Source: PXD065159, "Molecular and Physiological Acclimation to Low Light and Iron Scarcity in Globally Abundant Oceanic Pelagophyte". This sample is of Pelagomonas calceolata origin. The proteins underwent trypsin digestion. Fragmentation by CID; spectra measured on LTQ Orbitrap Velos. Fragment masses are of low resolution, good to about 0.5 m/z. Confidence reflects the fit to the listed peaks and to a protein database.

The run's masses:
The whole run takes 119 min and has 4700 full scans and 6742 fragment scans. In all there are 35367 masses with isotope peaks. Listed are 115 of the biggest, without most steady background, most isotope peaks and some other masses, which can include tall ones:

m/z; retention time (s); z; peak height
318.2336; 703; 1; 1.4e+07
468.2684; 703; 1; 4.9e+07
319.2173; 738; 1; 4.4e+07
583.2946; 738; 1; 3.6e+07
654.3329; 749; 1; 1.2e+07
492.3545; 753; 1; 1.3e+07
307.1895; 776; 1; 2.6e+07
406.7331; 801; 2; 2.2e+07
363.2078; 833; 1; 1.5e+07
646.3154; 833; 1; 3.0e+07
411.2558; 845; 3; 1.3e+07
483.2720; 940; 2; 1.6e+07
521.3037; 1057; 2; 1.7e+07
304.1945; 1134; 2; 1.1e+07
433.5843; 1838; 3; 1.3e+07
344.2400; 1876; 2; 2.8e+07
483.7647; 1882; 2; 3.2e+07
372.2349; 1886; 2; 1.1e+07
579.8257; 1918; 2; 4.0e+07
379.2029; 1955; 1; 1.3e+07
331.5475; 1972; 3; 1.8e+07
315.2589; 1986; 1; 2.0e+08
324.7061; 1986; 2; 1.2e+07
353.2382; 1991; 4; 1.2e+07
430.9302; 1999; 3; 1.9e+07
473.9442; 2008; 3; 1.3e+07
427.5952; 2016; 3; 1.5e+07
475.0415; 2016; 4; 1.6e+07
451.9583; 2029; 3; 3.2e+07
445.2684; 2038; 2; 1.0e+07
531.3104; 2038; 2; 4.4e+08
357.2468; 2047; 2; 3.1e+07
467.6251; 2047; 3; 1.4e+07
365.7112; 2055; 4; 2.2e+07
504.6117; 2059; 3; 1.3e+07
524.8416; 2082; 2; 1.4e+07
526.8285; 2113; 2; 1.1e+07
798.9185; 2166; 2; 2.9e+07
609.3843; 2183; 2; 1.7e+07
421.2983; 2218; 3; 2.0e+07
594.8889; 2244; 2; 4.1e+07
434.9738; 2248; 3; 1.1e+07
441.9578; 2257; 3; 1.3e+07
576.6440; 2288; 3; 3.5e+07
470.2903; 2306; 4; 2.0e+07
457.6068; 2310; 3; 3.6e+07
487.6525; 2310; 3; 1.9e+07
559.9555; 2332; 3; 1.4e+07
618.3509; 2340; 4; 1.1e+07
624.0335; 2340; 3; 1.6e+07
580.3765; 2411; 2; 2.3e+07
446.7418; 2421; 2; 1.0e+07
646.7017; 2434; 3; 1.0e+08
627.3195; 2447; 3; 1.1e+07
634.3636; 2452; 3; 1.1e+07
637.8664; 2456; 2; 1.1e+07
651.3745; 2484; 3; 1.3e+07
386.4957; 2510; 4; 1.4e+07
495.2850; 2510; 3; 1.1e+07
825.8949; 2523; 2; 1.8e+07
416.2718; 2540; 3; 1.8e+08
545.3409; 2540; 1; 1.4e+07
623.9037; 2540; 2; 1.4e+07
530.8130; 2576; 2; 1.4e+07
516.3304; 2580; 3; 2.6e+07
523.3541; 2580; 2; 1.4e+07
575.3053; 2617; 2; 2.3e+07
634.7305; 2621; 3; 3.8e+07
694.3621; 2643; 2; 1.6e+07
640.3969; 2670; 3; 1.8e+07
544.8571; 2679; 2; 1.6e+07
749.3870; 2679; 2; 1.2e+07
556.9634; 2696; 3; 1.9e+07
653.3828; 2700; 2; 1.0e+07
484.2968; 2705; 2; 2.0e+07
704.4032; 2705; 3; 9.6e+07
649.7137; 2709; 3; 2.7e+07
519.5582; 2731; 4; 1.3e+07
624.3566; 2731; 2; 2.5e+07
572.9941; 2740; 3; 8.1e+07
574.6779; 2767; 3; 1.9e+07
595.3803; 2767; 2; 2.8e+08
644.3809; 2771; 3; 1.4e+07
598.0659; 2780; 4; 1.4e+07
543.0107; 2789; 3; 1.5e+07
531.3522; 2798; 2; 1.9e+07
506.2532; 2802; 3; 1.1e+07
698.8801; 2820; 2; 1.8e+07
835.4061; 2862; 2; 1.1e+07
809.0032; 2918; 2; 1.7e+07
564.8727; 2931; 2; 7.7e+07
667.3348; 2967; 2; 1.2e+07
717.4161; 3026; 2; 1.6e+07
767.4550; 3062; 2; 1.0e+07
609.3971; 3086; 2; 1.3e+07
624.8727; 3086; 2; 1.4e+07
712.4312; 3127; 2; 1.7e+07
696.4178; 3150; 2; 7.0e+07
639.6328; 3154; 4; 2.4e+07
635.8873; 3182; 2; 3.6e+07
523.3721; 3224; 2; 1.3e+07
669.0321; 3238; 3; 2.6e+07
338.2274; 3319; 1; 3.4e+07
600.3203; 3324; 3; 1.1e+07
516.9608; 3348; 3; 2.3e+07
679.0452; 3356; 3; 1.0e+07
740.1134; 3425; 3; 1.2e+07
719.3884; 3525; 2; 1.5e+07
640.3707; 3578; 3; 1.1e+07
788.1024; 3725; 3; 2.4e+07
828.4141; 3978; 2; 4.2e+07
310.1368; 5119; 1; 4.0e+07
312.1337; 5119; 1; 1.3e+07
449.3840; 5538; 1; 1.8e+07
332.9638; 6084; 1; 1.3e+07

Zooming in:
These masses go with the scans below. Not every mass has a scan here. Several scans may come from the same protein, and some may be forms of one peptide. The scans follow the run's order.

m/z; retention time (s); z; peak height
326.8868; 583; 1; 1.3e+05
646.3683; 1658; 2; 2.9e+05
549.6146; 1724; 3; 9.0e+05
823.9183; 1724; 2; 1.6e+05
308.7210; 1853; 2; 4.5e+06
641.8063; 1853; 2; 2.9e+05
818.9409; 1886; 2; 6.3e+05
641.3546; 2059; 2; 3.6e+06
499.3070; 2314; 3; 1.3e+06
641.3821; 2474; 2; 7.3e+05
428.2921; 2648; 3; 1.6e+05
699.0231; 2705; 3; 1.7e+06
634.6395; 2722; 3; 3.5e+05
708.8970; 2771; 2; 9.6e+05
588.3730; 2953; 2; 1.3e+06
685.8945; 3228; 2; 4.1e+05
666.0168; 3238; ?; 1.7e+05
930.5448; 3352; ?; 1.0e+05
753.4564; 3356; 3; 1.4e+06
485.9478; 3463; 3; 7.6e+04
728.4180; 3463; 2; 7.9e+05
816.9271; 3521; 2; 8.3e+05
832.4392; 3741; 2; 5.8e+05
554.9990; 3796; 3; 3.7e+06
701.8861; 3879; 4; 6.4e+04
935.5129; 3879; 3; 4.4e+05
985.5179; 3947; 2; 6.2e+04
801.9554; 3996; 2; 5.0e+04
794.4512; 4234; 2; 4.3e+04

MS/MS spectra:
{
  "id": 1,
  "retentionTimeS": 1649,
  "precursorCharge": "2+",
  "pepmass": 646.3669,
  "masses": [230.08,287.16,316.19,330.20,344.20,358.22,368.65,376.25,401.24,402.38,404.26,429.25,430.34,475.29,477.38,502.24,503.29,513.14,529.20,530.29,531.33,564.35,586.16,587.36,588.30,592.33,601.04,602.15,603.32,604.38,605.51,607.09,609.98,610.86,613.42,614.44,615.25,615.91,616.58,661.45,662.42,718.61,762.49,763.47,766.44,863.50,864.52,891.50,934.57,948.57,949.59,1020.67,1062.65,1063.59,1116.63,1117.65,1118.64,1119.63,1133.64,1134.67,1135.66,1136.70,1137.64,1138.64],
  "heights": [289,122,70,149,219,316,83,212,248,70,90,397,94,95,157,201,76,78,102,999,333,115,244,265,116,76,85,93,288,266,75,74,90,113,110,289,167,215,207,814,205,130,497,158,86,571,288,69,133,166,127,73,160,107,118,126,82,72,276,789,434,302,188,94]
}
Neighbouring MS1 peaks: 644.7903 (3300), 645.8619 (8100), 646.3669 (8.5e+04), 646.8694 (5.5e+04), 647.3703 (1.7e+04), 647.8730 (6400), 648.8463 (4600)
Marked peaks: {"y1": 376.25, "y2": 477.38, "y3": 564.35, "y4": 661.45, "y5": 762.49, "y6": 891.50, "y7": 948.57, "b1": 344.20, "b2": 401.24, "b3": 530.29, "y1-H2O": 358.22, "b3-NH3": 513.14, "a1": 316.19, "a3": 502.24, "a4": 603.32, "b2 isotope": 402.38, "b3 isotope": 531.33, "y4 isotope": 662.42, "y5 isotope": 763.47, "y7 isotope": 949.59}
Proposed sequence: (tmt)-NGETPSTK(tmt)
Estimated confidence: firm
Protein: Uncharacterized protein (PECAL_2P09180, A0A8J2SJ65)

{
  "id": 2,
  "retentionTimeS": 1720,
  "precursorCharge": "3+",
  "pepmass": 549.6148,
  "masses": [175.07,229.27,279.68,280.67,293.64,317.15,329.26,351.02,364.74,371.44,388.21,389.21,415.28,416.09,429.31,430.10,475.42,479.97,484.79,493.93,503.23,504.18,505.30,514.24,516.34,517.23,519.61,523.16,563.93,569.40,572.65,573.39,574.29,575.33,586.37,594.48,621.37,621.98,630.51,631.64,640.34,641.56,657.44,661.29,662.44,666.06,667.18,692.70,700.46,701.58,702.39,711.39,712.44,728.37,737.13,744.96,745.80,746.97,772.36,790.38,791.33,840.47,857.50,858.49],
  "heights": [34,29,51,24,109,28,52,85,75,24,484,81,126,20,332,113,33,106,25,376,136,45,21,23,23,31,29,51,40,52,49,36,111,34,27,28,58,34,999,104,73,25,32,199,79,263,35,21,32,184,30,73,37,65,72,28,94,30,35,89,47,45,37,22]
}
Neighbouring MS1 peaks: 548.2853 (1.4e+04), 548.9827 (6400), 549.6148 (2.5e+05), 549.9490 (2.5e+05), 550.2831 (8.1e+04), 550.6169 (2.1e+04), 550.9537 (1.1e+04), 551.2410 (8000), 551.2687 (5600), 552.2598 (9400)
Marked peaks: {"y1": 175.07, "y3": 317.15, "y4": 388.21, "y5": 503.23, "y6": 574.29, "y7": 661.29, "y8": 790.38, "b3": 586.37, "b3++": 293.64, "b4": 657.44, "b5": 728.37, "b6": 857.50, "b7++": 493.93, "b10++": 630.51, "b11++": 666.06, "b12++": 701.58, "b4-NH3": 640.34, "b5-NH3": 711.39, "b6-NH3": 840.47, "a2": 429.31, "y4 isotope": 389.21, "y5 isotope": 504.18, "y6 isotope": 575.33, "y7 isotope": 662.44, "b5-NH3 isotope": 712.44, "y8 isotope": 791.33, "b6 isotope": 858.49}
Proposed sequence: (tmt)-RAEAAEESADAAAR
Estimated confidence: firm
Protein: Uncharacterized protein (PECAL_5P14140, A0A8J2STS0)

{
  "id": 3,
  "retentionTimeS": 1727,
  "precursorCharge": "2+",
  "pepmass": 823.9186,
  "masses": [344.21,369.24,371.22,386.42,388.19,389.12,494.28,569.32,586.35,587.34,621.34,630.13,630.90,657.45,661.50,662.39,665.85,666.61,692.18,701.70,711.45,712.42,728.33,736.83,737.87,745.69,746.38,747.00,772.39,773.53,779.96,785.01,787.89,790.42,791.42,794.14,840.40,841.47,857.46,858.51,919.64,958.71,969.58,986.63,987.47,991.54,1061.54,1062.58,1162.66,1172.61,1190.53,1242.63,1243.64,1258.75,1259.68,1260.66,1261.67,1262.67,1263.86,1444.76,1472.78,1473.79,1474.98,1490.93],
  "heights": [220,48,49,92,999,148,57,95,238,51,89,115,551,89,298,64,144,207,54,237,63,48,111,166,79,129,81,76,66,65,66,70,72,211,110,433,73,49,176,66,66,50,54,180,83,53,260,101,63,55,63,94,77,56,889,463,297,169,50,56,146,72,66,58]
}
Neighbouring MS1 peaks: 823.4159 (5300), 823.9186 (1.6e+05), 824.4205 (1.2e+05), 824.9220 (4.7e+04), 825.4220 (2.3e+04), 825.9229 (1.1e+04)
Same neutral mass as scan 2, in a different charge state and at about the same time. The peaks in common include that scan's b4, b5, b6, b11++, b12++, y4, y7 and y8.
Marked peaks: {"y4": 388.19, "y7": 661.50, "y8": 790.42, "y9": 919.64, "y11": 1061.54, "y12": 1190.53, "b1": 386.42, "b3": 586.35, "b4": 657.45, "b5": 728.33, "b6": 857.46, "b7": 986.63, "b10": 1259.68, "b11++": 665.85, "b12++": 701.70, "b13": 1472.78, "b13++": 736.83, "y4-NH3": 371.22, "y8-H2O": 772.39, "y12-H2O": 1172.61, "b3-NH3": 569.32, "b5-NH3": 711.45, "b6-NH3": 840.40, "b7-NH3": 969.58, "b10-NH3": 1242.63, "a13": 1444.76, "y4 isotope": 389.12, "b3 isotope": 587.34, "y7 isotope": 662.39, "y8 isotope": 791.42, "b6-NH3 isotope": 841.47, "b6 isotope": 858.51, "b7 isotope": 987.47, "y11 isotope": 1062.58, "b10 isotope": 1260.66, "b13 isotope": 1473.79}
Proposed sequence: (tmt)-RAEAAEESADAAAR
Estimated confidence: firm
Protein: Uncharacterized protein (PECAL_5P14140, A0A8J2STS0)

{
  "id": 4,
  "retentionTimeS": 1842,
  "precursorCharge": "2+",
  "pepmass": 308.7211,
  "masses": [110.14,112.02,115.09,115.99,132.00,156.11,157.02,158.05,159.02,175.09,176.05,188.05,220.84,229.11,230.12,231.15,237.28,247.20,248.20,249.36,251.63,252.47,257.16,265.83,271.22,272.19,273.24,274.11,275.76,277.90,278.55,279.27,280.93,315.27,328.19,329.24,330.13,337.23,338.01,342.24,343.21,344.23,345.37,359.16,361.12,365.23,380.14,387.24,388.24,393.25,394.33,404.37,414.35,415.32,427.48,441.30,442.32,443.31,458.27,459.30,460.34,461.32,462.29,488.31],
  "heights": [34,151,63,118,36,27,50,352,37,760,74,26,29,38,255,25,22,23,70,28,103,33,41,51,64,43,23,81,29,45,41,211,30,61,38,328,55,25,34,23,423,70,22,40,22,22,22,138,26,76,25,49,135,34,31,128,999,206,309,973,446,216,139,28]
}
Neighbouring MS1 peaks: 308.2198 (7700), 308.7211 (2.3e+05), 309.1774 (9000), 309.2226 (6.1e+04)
Marked peaks: none made
Proposed sequence: unidentified

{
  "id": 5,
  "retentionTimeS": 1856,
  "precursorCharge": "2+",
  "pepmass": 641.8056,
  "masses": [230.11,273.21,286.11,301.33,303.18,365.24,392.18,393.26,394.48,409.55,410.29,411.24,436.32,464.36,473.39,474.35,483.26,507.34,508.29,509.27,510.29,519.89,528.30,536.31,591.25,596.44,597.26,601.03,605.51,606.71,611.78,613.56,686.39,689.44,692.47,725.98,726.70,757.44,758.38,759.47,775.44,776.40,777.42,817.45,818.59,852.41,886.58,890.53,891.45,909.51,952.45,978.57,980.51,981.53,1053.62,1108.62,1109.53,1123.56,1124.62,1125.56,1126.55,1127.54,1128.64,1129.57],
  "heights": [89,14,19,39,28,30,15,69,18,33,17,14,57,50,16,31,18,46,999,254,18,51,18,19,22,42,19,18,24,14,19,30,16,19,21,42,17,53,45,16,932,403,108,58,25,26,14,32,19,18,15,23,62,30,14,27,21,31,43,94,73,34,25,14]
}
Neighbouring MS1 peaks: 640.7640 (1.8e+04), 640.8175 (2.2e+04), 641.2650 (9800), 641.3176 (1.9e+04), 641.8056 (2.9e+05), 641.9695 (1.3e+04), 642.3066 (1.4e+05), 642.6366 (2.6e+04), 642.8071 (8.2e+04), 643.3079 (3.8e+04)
Marked peaks: {"y2": 303.18, "y5": 591.25, "y7": 775.44, "y8": 890.53, "b1": 393.26, "b2": 508.29, "b3": 605.51, "b4": 692.47, "b5": 852.41, "b7": 980.51, "b8": 1108.62, "y7-H2O": 757.44, "a1": 365.24, "b2 isotope": 509.27, "y7 isotope": 776.40, "b7 isotope": 981.53, "b8 isotope": 1109.53}
Proposed sequence: (tmt)-YDPSC(cam)GAQR
Estimated confidence: firm
Protein: Methyltransferase type 11 domain-containing protein (PCAL00307_LOCUS15788, A0A7S4A104)

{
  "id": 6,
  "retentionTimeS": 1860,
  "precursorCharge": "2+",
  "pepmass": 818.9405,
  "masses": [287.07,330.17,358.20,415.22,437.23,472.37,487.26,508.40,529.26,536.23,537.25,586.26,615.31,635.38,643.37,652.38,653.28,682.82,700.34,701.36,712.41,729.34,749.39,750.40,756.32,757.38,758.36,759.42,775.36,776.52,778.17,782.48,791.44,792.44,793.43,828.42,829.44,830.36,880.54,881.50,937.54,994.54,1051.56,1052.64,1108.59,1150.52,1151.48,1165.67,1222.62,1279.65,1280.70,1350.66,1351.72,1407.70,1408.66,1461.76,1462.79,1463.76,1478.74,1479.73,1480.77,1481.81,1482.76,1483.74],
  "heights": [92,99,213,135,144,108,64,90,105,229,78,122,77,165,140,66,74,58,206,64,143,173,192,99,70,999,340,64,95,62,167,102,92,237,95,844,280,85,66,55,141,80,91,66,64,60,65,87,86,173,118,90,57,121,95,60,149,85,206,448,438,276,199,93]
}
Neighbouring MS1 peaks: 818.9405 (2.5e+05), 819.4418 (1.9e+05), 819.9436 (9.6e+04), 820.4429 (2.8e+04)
Marked peaks: {"y4": 487.26, "y6": 712.41, "y8": 880.54, "y9": 937.54, "y10": 994.54, "y11": 1051.56, "y12": 1108.59, "y13": 1165.67, "y14": 1222.62, "y15": 1279.65, "y16": 1350.66, "b1": 287.07, "b2": 358.20, "b3": 415.22, "b4": 472.37, "b5": 529.26, "b6": 586.26, "b7": 643.37, "b8": 700.34, "b9": 757.38, "b10": 828.42, "b13": 1150.52, "b16": 1462.79, "y7-H2O": 791.44, "y7-NH3": 792.44, "a2": 330.17, "a9": 729.34, "b8 isotope": 701.36, "b9 isotope": 758.36, "y7-NH3 isotope": 793.43, "b10 isotope": 829.44, "y11 isotope": 1052.64, "y15 isotope": 1280.70, "y16 isotope": 1351.72, "b16 isotope": 1463.76}
Proposed sequence: (tmt)-GAGGGGGGGAPPQNVVR
Estimated confidence: firm
Protein: UV excision repair protein RAD23 (PECAL_4P20190, A0A8J2SQ80)

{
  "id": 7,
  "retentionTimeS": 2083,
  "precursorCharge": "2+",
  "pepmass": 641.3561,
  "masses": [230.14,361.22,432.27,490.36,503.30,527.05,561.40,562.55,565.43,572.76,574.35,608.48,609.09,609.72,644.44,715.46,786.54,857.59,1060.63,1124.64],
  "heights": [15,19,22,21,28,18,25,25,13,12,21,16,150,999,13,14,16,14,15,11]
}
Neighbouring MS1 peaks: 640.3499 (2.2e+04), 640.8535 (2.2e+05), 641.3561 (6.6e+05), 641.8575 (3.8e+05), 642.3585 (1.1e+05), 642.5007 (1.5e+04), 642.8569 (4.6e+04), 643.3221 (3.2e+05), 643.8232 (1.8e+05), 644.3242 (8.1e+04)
Marked peaks: {"y3": 490.36, "y4": 561.40, "b1": 361.22, "b2": 432.27, "b3": 503.30, "b4": 574.35}
Proposed sequence: (tmt)-MAAAM(ox)AGGK(tmt)
Estimated confidence: good
Protein: 40S ribosomal protein S25 (PCAL00307_LOCUS22558, A0A6U1KXX3)

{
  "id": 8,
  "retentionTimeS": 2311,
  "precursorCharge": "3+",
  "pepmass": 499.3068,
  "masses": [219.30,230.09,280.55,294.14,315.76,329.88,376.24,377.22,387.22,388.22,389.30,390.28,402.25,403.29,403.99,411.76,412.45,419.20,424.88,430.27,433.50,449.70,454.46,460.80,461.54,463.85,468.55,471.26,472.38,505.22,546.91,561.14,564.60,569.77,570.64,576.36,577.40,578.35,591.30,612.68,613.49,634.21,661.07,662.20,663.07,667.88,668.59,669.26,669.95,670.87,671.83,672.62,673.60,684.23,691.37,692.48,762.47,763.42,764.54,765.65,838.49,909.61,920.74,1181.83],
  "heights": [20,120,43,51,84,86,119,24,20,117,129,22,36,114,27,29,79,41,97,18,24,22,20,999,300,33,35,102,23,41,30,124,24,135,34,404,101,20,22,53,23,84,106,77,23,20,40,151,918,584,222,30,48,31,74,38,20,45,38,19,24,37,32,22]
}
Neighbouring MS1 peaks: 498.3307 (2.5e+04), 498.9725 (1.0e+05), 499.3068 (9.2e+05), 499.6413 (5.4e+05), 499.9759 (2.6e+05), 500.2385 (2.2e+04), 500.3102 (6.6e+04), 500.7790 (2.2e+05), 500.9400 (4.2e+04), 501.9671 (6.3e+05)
Marked peaks: {"y1": 376.24, "y2": 505.22, "y3": 576.36, "y4": 691.37, "y5": 838.49, "y6": 909.61, "b2++": 329.88, "b3++": 403.29, "b4": 920.74, "b4++": 460.80, "b6++": 561.14, "y1 isotope": 377.22, "y3 isotope": 577.40, "y4 isotope": 692.48}
Proposed sequence: (tmt)-K(tmt)AFDAEK(tmt)
Estimated confidence: good
Protein: Uncharacterized protein (PECAL_2P09180, A0A8J2SJ65)

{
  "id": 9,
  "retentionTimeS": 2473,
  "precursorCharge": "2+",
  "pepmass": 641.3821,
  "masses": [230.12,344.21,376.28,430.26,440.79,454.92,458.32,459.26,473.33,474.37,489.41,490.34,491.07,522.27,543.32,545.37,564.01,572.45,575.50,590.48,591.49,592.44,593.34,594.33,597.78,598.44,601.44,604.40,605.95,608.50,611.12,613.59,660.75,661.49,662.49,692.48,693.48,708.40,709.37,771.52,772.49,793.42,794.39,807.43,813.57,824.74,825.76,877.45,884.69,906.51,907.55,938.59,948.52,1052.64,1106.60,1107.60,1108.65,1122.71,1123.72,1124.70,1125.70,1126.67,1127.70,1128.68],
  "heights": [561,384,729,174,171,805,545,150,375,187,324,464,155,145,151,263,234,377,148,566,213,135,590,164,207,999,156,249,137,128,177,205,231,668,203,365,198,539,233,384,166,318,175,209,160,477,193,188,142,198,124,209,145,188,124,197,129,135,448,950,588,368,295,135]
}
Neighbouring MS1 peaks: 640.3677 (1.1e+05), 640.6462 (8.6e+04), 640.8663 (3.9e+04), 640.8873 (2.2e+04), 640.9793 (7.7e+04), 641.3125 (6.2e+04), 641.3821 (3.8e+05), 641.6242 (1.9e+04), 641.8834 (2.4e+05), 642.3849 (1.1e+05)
Marked peaks: {"y1": 376.28, "y2": 489.41, "y3": 590.48, "y4": 661.49, "y5": 824.74, "y6": 938.59, "b1": 344.21, "b2": 458.32, "b4": 692.48, "b5": 793.42, "b6": 906.51, "b3-NH3": 604.40, "a2": 430.26, "a3": 593.34, "b2 isotope": 459.26, "y3 isotope": 591.49, "y4 isotope": 662.49, "b4 isotope": 693.48, "b5 isotope": 794.39, "y5 isotope": 825.76, "b6 isotope": 907.55}
Proposed sequence: (tmt)-NNYATLK(tmt)
Estimated confidence: firm
Protein: Ribosomal protein/NADH dehydrogenase domain-containing protein (PECAL_5P18000, A0A8J2SZQ3)

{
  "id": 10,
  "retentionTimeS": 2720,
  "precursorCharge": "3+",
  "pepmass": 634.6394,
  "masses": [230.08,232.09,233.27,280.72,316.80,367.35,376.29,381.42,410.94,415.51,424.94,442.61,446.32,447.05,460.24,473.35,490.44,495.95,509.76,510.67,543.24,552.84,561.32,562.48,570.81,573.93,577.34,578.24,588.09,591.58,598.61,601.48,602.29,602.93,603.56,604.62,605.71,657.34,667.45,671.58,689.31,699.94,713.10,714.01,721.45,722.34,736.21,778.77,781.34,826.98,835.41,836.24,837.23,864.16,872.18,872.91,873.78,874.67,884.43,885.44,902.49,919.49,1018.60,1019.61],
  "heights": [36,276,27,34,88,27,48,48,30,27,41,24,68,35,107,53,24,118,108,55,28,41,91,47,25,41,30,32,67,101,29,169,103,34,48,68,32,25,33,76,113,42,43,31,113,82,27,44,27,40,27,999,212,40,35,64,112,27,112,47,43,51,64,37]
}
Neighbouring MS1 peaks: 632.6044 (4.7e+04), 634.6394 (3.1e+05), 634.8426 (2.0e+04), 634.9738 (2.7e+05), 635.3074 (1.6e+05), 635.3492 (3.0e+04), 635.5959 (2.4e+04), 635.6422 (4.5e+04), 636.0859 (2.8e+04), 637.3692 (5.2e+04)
Marked peaks: {"y2": 232.09, "y4": 460.24, "y5": 561.32, "y6": 721.45, "y7": 884.43, "b3++": 316.80, "b6": 919.49, "b7": 1018.60, "b7++": 509.76, "b8++": 591.58, "b12++": 836.24, "b6-NH3": 902.49, "y7 isotope": 885.44, "b7 isotope": 1019.61}
Proposed sequence: (tmt)-MRDESAVYC(cam)TLDGR
Estimated confidence: firm
Protein: Aspartate aminotransferase (PECAL_2P02960, A0A8J2WT57)

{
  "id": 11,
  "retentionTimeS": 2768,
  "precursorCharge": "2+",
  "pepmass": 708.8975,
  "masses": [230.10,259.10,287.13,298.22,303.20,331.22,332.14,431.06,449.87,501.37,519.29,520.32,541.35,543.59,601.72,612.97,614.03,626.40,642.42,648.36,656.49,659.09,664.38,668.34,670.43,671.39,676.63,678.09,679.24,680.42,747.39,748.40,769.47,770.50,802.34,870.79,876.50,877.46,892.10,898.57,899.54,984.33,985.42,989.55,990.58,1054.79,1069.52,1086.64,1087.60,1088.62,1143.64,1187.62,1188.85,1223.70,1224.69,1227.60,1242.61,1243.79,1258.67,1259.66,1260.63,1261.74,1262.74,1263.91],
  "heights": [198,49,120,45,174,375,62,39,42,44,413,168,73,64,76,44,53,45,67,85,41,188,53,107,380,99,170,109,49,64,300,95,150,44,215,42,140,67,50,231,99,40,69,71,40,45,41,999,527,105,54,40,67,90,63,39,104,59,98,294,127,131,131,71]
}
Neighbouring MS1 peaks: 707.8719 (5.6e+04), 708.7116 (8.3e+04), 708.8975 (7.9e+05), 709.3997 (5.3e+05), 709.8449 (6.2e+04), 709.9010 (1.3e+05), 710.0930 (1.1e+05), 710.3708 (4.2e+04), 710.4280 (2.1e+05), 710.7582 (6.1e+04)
Marked peaks: {"y5": 519.29, "y6": 648.36, "y7": 747.39, "y8": 876.50, "y9": 989.55, "y10": 1086.64, "b1": 331.22, "b3": 541.35, "b4": 670.43, "b5": 769.47, "b6": 898.57, "b7": 985.42, "b10": 1242.61, "y5-H2O": 501.37, "y10-NH3": 1069.52, "a1": 303.20, "a4": 642.42, "a9": 1143.64, "y5 isotope": 520.32, "b4 isotope": 671.39, "y7 isotope": 748.40, "b5 isotope": 770.50, "y8 isotope": 877.46, "b6 isotope": 899.54, "y9 isotope": 990.58, "y10 isotope": 1087.60, "b10 isotope": 1243.79}
Proposed sequence: (tmt)-TPLEVESSVAR
Estimated confidence: firm
Protein: Uncharacterized protein (PECAL_2P09180, A0A8J2SJ65)

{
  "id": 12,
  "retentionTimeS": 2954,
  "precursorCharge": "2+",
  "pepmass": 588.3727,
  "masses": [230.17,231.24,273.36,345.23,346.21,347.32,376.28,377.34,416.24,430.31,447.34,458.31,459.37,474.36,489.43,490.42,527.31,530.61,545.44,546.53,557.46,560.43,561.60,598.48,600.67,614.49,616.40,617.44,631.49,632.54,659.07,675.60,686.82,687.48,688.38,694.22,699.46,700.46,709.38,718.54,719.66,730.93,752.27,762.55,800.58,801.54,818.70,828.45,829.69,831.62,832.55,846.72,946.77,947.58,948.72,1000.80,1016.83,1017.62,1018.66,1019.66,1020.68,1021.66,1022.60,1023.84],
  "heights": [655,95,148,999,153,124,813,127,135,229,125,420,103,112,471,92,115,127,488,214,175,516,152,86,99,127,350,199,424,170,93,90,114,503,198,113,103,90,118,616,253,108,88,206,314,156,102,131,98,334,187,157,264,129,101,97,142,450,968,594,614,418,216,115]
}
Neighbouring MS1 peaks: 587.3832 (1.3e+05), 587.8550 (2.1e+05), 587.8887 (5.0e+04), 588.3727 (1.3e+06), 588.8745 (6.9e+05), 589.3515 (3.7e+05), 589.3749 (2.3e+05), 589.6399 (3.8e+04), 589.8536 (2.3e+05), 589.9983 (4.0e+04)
Marked peaks: {"y1": 376.28, "y2": 489.43, "y3": 560.43, "y4": 631.49, "y5": 718.54, "y6": 831.62, "b1": 345.23, "b2": 458.31, "b3": 545.44, "b4": 616.40, "b5": 687.48, "b6": 800.58, "y4-NH3": 614.49, "b3-H2O": 527.31, "b4-H2O": 598.48, "a2": 430.31, "y1 isotope": 377.34, "b2 isotope": 459.37, "y2 isotope": 490.42, "b3 isotope": 546.53, "y3 isotope": 561.60, "y4 isotope": 632.54, "b5 isotope": 688.38, "y5 isotope": 719.66, "b6 isotope": 801.54, "y6 isotope": 832.55}
Proposed sequence: (tmt)-DLSAALK(tmt)
Estimated confidence: firm
Protein: Aspartate aminotransferase (PECAL_2P02960, A0A8J2WT57)

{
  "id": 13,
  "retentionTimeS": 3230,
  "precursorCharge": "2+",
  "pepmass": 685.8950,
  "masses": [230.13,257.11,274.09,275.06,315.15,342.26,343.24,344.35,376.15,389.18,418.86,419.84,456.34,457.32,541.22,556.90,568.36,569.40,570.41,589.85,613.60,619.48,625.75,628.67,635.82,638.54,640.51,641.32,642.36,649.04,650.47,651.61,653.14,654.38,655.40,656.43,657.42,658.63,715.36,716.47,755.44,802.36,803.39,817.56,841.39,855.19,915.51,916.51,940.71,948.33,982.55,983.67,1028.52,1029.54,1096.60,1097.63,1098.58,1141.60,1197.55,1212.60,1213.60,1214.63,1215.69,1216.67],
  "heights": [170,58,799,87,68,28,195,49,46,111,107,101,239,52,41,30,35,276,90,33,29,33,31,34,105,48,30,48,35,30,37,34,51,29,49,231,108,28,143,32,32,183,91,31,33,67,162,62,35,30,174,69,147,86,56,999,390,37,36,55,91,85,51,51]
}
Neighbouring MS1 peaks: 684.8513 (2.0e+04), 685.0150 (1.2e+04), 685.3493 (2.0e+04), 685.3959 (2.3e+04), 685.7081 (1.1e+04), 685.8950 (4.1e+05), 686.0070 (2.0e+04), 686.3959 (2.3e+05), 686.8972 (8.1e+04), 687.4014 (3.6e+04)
Marked peaks: {"y2": 274.09, "y3": 389.18, "y6": 715.36, "y7": 802.36, "y8": 915.51, "y9": 1028.52, "b1": 343.24, "b2": 456.34, "b3": 569.40, "b4": 656.43, "b7": 982.55, "b8": 1097.63, "y2-NH3": 257.11, "b4-H2O": 638.54, "a1": 315.15, "b2 isotope": 457.32, "b3 isotope": 570.41, "b4 isotope": 657.42, "y6 isotope": 716.47, "y7 isotope": 803.39, "y8 isotope": 916.51, "b7 isotope": 983.67, "y9 isotope": 1029.54, "b8 isotope": 1098.58}
Proposed sequence: (tmt)-LLLSPNDDVR
Estimated confidence: firm
Protein: Importin subunit alpha (PCAL00307_LOCUS4917, A0A6S8SBV1)

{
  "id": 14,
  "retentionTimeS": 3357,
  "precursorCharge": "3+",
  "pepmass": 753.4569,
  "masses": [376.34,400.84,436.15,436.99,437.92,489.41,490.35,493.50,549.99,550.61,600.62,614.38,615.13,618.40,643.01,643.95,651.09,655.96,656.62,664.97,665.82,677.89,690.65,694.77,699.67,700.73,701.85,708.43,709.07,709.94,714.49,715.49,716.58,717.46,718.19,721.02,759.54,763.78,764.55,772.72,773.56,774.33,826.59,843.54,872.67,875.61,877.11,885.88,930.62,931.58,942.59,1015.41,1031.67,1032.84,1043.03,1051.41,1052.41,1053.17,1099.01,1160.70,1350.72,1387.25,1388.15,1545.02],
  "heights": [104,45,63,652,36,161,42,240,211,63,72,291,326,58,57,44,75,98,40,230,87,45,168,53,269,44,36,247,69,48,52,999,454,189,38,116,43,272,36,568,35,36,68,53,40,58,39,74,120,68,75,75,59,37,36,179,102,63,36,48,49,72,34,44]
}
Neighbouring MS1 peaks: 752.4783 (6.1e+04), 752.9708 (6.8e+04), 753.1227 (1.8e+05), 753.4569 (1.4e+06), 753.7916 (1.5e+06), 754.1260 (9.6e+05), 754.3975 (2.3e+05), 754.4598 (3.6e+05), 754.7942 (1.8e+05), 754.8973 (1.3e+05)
Marked peaks: {"y1": 376.34, "y2": 489.41, "y3": 618.40, "y4": 715.49, "y5": 843.54, "y6": 930.62, "y7": 1031.67, "y8": 1160.70, "b4": 872.67, "b4++": 436.99, "b5++": 493.50, "b6++": 549.99, "b7++": 614.38, "b8++": 664.97, "b9++": 708.43, "b10++": 772.72, "y5-NH3": 826.59, "b8-H2O++": 655.96, "b9-H2O++": 699.67, "b10-H2O++": 763.78, "y2 isotope": 490.35, "y4 isotope": 716.58, "y6 isotope": 931.58, "y7 isotope": 1032.84}
Proposed sequence: (tmt)-AVK(tmt)DIIETSQPELK(tmt)
Estimated confidence: firm
Protein: UV excision repair protein RAD23 (PECAL_4P20190, A0A8J2SQ80)

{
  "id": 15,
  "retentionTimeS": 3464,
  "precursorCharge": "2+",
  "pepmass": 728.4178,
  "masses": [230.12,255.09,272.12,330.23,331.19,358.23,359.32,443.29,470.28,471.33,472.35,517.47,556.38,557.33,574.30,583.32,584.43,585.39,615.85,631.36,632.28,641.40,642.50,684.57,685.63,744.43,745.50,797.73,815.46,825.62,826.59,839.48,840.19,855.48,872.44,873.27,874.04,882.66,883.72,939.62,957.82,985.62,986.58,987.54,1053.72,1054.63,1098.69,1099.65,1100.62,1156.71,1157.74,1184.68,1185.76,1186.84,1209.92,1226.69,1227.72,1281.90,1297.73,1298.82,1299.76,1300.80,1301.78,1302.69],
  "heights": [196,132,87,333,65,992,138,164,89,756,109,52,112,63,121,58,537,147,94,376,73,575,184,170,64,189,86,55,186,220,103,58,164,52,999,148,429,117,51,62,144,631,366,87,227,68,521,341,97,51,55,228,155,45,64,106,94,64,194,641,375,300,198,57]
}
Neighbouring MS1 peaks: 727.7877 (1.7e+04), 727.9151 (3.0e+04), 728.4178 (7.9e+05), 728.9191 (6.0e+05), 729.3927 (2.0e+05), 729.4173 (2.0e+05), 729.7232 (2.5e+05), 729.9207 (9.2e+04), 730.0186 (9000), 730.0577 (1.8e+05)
Marked peaks: {"y2": 272.12, "y5": 517.47, "y6": 574.30, "y7": 631.36, "y8": 744.43, "y9": 815.46, "y10": 872.44, "y11": 985.62, "y12": 1098.69, "b1": 358.23, "b2": 471.33, "b3": 584.43, "b4": 641.40, "b6": 825.62, "b7": 882.66, "b8": 939.62, "b10": 1053.72, "b11": 1184.68, "b12": 1281.90, "y2-NH3": 255.09, "y10-NH3": 855.48, "a1": 330.23, "a3": 556.38, "a5": 684.57, "a6": 797.73, "a11": 1156.71, "y4-NH3 or a2": 443.29, "b1 isotope": 359.32, "b2 isotope": 472.35, "b3 isotope": 585.39, "y7 isotope": 632.28, "b4 isotope": 642.50, "y8 isotope": 745.50, "b6 isotope": 826.59, "y10 isotope": 873.27, "b7 isotope": 883.72, "y11 isotope": 986.58, "b10 isotope": 1054.63, "y12 isotope": 1099.65, "b11 isotope": 1185.76}
Proposed sequence: (tmt)-QLLGALGGGGMPR
Estimated confidence: firm
Protein: UV excision repair protein RAD23 (PECAL_4P20190, A0A8J2SQ80)

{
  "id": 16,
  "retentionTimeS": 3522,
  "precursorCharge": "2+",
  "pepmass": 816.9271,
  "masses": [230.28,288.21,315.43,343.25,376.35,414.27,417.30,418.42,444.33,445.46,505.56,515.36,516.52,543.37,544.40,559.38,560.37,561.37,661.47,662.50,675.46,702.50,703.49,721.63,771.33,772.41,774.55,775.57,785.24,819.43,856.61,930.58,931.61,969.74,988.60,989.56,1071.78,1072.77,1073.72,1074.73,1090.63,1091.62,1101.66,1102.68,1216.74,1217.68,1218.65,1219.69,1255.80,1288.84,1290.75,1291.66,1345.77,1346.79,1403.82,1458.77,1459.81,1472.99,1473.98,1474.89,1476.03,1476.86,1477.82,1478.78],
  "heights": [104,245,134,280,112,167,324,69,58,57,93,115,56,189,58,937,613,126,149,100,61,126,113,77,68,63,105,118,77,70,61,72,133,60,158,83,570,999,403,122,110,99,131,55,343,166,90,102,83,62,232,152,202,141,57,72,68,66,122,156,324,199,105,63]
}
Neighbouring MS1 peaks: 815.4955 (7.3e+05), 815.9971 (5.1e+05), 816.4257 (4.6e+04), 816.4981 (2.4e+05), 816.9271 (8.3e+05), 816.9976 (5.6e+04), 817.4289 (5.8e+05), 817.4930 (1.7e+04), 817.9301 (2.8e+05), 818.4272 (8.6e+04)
Marked peaks: {"y2": 288.21, "y3": 417.30, "y6": 702.50, "y8": 930.58, "y9": 1090.63, "y10": 1219.69, "y11": 1290.75, "b1": 343.25, "b2": 414.27, "b3": 543.37, "b4": 703.49, "b6": 931.61, "b7": 988.60, "b8": 1101.66, "b9": 1216.74, "b10": 1345.77, "b11": 1458.77, "a1": 315.43, "a4": 675.46, "y4-NH3 or a3": 515.36, "y3 isotope": 418.42, "b3 isotope": 544.40, "b7 isotope": 989.56, "b8 isotope": 1102.68, "b9 isotope": 1217.68, "y11 isotope": 1291.66, "b10 isotope": 1346.79, "b11 isotope": 1459.81}
Proposed sequence: (tmt)-LAEC(cam)DLGIDELR
Estimated confidence: firm
Protein: Uncharacterized protein (PECAL_1P06990, A0A8J2WPZ4)

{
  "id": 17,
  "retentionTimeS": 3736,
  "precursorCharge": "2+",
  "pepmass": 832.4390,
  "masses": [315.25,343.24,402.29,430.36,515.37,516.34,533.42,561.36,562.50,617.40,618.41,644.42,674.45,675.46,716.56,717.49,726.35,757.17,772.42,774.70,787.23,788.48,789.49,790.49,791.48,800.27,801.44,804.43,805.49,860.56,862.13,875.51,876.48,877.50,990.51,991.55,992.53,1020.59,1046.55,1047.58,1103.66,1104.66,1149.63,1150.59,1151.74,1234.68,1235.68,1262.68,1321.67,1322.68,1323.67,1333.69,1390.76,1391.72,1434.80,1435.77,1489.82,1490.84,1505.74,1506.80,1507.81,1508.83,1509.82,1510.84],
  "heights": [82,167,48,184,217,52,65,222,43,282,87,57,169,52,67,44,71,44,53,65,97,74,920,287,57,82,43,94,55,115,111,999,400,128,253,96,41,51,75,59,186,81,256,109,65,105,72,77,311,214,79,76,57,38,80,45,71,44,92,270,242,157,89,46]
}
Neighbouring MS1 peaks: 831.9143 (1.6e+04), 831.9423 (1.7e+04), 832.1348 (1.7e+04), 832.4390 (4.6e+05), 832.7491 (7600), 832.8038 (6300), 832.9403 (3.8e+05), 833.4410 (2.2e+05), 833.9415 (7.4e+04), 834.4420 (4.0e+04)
Marked peaks: {"y5": 515.37, "y6": 644.42, "y7": 804.43, "y8": 875.51, "y9": 990.51, "y10": 1103.66, "y11": 1234.68, "y12": 1321.67, "b1": 343.24, "b2": 430.36, "b3": 561.36, "b4": 674.45, "b5": 789.49, "b6": 860.56, "b7": 1020.59, "b8": 1149.63, "b9": 1262.68, "b10": 1333.69, "b11": 1390.76, "b12": 1489.82, "b5-NH3": 772.42, "a1": 315.25, "a3": 533.42, "y5 isotope": 516.34, "b3 isotope": 562.50, "b4 isotope": 675.46, "b5 isotope": 790.49, "y7 isotope": 805.49, "y8 isotope": 876.48, "y9 isotope": 991.55, "y10 isotope": 1104.66, "b8 isotope": 1150.59, "y11 isotope": 1235.68, "y12 isotope": 1322.68, "b11 isotope": 1391.72, "b12 isotope": 1490.84}
Proposed sequence: (tmt)-LSMLDAC(cam)EIAGVR
Estimated confidence: firm
Protein: Uncharacterized protein (PECAL_2P09180, A0A8J2SJ65)

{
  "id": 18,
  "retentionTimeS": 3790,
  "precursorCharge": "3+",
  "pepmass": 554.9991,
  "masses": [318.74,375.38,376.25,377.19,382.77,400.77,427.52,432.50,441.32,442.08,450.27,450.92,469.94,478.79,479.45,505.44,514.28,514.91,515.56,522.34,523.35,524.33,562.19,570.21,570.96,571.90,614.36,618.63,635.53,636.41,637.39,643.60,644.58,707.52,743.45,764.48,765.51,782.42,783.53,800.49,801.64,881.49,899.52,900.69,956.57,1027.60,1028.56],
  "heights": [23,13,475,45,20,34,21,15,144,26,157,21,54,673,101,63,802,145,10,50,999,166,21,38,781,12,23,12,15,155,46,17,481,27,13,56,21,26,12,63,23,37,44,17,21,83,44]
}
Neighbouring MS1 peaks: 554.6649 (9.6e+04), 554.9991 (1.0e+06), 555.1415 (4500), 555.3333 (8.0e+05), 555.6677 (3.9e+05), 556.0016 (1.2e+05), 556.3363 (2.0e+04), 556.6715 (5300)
Marked peaks: none made
Proposed sequence: not identified

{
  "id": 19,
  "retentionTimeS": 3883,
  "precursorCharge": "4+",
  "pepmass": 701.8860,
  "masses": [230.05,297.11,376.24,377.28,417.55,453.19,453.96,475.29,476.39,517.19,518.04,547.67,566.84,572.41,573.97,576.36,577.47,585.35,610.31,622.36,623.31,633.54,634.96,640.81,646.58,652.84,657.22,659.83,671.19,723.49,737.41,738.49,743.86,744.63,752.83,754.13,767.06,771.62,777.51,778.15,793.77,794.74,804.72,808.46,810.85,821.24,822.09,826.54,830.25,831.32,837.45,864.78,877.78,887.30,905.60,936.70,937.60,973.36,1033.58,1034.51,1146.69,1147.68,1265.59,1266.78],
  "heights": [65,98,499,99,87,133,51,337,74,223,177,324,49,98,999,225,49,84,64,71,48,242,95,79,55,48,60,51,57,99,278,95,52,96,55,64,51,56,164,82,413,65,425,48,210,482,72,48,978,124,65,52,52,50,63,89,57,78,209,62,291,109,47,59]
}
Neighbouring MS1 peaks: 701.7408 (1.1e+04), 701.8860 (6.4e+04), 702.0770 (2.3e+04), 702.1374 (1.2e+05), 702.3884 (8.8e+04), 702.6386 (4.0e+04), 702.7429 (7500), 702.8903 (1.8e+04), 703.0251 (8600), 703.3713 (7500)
Marked peaks: {"y1": 376.24, "y2": 475.29, "y3": 576.36, "y4": 723.49, "y9++": 566.84, "y14++": 830.25, "b4": 622.36, "b5": 737.41, "b7": 905.60, "b8": 1033.58, "b9": 1146.69, "b9++": 573.97, "b12++": 743.86, "b13++": 793.77, "y5-NH3": 777.51, "y14-H2O++": 821.24, "y1 isotope": 377.28, "y2 isotope": 476.39, "y3 isotope": 577.47, "b5 isotope": 738.49, "b8 isotope": 1034.51, "b9 isotope": 1147.68}
Proposed sequence: (tmt)-ASYADPAQLPDQVSPAIGAFTVK(tmt)
Estimated confidence: firm
Protein: Uncharacterized protein (PECAL_2P09180, A0A8J2SJ65)

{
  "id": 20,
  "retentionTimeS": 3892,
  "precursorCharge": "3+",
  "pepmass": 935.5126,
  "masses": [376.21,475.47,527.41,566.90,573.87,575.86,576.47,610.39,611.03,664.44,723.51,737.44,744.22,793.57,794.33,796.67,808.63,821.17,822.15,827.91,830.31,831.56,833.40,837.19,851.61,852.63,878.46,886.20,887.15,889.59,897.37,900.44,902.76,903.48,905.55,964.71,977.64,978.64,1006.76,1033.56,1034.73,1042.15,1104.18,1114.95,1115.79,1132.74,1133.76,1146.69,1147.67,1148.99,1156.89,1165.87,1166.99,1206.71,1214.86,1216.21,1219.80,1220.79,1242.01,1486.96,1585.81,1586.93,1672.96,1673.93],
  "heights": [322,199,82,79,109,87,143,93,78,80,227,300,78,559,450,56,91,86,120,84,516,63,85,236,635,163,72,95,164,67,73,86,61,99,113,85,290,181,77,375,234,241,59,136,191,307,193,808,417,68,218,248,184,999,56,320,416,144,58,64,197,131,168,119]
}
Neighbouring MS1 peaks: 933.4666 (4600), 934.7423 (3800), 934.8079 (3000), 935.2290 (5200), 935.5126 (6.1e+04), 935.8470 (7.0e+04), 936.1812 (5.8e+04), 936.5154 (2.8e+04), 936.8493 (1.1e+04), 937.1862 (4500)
Same neutral mass as scan 19, in a different charge state and at about the same time. Recurring here: scan 19's b12++, b13++, y1, y2, y3, y4, y9++ and y14++.
Marked peaks: {"y1": 376.21, "y2": 475.47, "y3": 576.47, "y4": 723.51, "y6": 851.61, "y7": 964.71, "y9": 1132.74, "y9++": 566.90, "y10": 1219.80, "y10++": 610.39, "y14++": 830.31, "b5": 737.44, "b7": 905.55, "b8": 1033.56, "b9": 1146.69, "b9++": 573.87, "b12": 1486.96, "b12++": 744.22, "b13": 1585.81, "b13++": 793.57, "b14": 1672.96, "b14++": 837.19, "b21++": 1165.87, "y14-H2O++": 821.17, "b14-H2O++": 827.91, "b21-H2O++": 1156.89, "y6 isotope": 852.63, "y9 isotope": 1133.76, "b9 isotope": 1147.67, "y10 isotope": 1220.79, "b13 isotope": 1586.93, "b14 isotope": 1673.93}
Proposed sequence: (tmt)-ASYADPAQLPDQVSPAIGAFTVK(tmt)
Estimated confidence: firm
Protein: Uncharacterized protein (PECAL_2P09180, A0A8J2SJ65)

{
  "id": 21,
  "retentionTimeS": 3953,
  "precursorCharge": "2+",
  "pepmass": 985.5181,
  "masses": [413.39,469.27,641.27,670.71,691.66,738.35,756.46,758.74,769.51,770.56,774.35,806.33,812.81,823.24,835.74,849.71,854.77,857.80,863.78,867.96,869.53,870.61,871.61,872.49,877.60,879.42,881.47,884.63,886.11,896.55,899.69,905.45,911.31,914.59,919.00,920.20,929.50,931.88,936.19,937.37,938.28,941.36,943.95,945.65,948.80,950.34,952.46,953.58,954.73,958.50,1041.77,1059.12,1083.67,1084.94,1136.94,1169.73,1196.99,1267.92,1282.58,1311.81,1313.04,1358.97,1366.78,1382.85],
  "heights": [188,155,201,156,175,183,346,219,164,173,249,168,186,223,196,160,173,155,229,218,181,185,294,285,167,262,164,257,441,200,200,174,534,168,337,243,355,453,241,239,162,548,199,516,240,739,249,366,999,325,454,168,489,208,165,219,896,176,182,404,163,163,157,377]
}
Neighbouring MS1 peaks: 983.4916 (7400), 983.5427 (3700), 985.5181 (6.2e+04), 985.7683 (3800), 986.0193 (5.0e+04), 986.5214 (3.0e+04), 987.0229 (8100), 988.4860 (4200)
Marked peaks: none made
Proposed sequence: not identified

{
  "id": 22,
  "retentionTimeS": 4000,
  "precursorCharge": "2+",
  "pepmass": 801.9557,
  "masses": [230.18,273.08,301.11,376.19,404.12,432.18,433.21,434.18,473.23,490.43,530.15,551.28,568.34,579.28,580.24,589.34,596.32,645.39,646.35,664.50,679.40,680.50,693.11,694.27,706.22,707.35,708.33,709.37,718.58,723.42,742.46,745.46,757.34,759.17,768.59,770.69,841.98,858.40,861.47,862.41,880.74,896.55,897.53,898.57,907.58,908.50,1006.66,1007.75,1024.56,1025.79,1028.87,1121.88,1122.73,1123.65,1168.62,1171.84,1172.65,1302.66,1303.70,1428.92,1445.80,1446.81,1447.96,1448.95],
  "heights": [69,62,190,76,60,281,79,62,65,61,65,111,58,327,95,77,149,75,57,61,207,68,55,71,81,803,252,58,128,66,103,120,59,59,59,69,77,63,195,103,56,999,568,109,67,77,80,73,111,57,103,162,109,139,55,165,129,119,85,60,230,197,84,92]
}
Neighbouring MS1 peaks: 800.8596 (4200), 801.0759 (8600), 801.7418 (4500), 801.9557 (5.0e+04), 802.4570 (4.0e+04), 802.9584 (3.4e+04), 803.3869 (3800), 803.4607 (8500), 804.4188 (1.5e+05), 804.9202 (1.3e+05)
Marked peaks: {"y5": 645.39, "y6": 742.46, "y8": 896.55, "y9": 1024.56, "y11": 1302.66, "b1": 301.11, "b2": 432.18, "b3": 579.28, "b4": 707.35, "b6": 861.47, "b9": 1168.62, "b11": 1428.92, "a1": 273.08, "a2": 404.12, "a3": 551.28, "a4": 679.40, "b2 isotope": 433.21, "b3 isotope": 580.24, "b4 isotope": 708.33, "b6 isotope": 862.41, "y8 isotope": 897.53, "y11 isotope": 1303.70}
Proposed sequence: (tmt)-AMFQPGPPLIFR
Estimated confidence: firm
Protein: U1 small nuclear ribonucleoprotein 70 kDa (PECAL_4P06540, A0A8J2WMU0)

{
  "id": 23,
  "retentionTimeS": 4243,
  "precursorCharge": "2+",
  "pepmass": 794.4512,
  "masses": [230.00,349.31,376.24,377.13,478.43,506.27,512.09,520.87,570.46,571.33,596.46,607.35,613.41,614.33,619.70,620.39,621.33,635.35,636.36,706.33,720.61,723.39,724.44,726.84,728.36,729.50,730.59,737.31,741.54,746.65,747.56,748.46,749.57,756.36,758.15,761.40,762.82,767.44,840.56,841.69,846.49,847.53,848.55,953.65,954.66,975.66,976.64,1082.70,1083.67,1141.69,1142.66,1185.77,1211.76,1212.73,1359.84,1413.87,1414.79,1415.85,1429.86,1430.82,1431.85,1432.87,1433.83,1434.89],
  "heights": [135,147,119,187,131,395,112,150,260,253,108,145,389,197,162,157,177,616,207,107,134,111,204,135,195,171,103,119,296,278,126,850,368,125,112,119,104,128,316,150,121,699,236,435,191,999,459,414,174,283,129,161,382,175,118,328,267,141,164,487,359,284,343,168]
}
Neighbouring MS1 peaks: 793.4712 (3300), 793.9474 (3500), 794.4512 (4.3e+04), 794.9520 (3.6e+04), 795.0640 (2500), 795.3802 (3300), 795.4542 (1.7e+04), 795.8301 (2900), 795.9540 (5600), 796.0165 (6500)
Marked peaks: {"y5": 613.41, "y6": 741.54, "y7": 840.56, "y8": 953.65, "y9": 1082.70, "y10": 1211.76, "b2": 506.27, "b3": 635.35, "b4": 748.46, "b5": 847.53, "b6": 975.66, "b8": 1185.77, "b10": 1413.87, "y6-NH3": 724.44, "a1": 349.31, "a2": 478.43, "a3": 607.35, "y5 isotope": 614.33, "b3 isotope": 636.36, "b4 isotope": 749.57, "y7 isotope": 841.69, "b5 isotope": 848.55, "y8 isotope": 954.66, "b6 isotope": 976.64, "y9 isotope": 1083.67, "y10 isotope": 1212.73, "b10 isotope": 1414.79}
Proposed sequence: (tmt)-FEELVQPLLDR
Estimated confidence: firm
Protein: Uncharacterized protein (PECAL_2P09180, A0A8J2SJ65)

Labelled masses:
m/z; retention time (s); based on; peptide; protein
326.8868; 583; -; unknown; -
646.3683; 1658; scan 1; (tmt)-NGETPSTK(tmt); Uncharacterized protein (A0A8J2SJ65)
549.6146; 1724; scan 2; (tmt)-RAEAAEESADAAAR; Uncharacterized protein (A0A8J2STS0)
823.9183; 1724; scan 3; (tmt)-RAEAAEESADAAAR; Uncharacterized protein (A0A8J2STS0)
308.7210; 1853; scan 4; unknown; -
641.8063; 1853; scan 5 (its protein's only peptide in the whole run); (tmt)-YDPSC(cam)GAQR; Methyltransferase type 11 domain-containing protein (A0A7S4A104) (rests on one peptide)
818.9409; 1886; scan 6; (tmt)-GAGGGGGGGAPPQNVVR; UV excision repair protein RAD23 (A0A8J2SQ80)
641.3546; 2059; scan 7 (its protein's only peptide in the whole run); (tmt)-MAAAM(ox)AGGK(tmt); 40S ribosomal protein S25 (A0A6U1KXX3) (rests on one peptide)
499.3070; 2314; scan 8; (tmt)-K(tmt)AFDAEK(tmt); Uncharacterized protein (A0A8J2SJ65)
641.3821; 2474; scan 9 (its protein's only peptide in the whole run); (tmt)-NNYATLK(tmt); Ribosomal protein/NADH dehydrogenase domain-containing protein (A0A8J2SZQ3) (rests on one peptide)
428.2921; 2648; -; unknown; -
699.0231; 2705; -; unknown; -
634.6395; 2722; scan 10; (tmt)-MRDESAVYC(cam)TLDGR; Aspartate aminotransferase (A0A8J2WT57)
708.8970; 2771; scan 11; (tmt)-TPLEVESSVAR; Uncharacterized protein (A0A8J2SJ65)
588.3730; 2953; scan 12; (tmt)-DLSAALK(tmt); Aspartate aminotransferase (A0A8J2WT57)
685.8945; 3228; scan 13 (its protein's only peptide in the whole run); (tmt)-LLLSPNDDVR; Importin subunit alpha (A0A6S8SBV1) (rests on one peptide)
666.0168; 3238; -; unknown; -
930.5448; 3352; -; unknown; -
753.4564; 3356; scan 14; (tmt)-AVK(tmt)DIIETSQPELK(tmt); UV excision repair protein RAD23 (A0A8J2SQ80)
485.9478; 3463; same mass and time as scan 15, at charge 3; (tmt)-QLLGALGGGGMPR; UV excision repair protein RAD23 (A0A8J2SQ80)
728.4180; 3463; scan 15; (tmt)-QLLGALGGGGMPR; UV excision repair protein RAD23 (A0A8J2SQ80)
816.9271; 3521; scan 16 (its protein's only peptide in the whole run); (tmt)-LAEC(cam)DLGIDELR; Uncharacterized protein (A0A8J2WPZ4) (rests on one peptide)
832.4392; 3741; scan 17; (tmt)-LSMLDAC(cam)EIAGVR; Uncharacterized protein (A0A8J2SJ65)
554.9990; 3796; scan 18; unknown; -
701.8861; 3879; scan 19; (tmt)-ASYADPAQLPDQVSPAIGAFTVK(tmt); Uncharacterized protein (A0A8J2SJ65)
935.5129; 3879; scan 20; (tmt)-ASYADPAQLPDQVSPAIGAFTVK(tmt); Uncharacterized protein (A0A8J2SJ65)
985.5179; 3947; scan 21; unknown; -
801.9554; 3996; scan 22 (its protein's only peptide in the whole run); (tmt)-AMFQPGPPLIFR; U1 small nuclear ribonucleoprotein 70 kDa (A0A8J2WMU0) (rests on one peptide)
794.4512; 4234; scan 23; (tmt)-FEELVQPLLDR; Uncharacterized protein (A0A8J2SJ65)

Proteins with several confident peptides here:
- Scans 1, 8, 11, 17, 19, 20 and 23: 6 peptides of Uncharacterized protein (PECAL_2P09180, A0A8J2SJ65). These scans cover residues 156-168, 191-197, 310-320, 446-453, 467-489 and 568-578 of its 830 residues.
- Scans 6, 14 and 15: 3 peptides of UV excision repair protein RAD23 (PECAL_4P20190, A0A8J2SQ80). These scans cover residues 25-38 and 296-325 of its 418 residues.
- Scans 10 and 12: 2 peptides of Aspartate aminotransferase (PECAL_2P02960, A0A8J2WT57). These scans cover residues 221-227 and 387-400 of its 423 residues.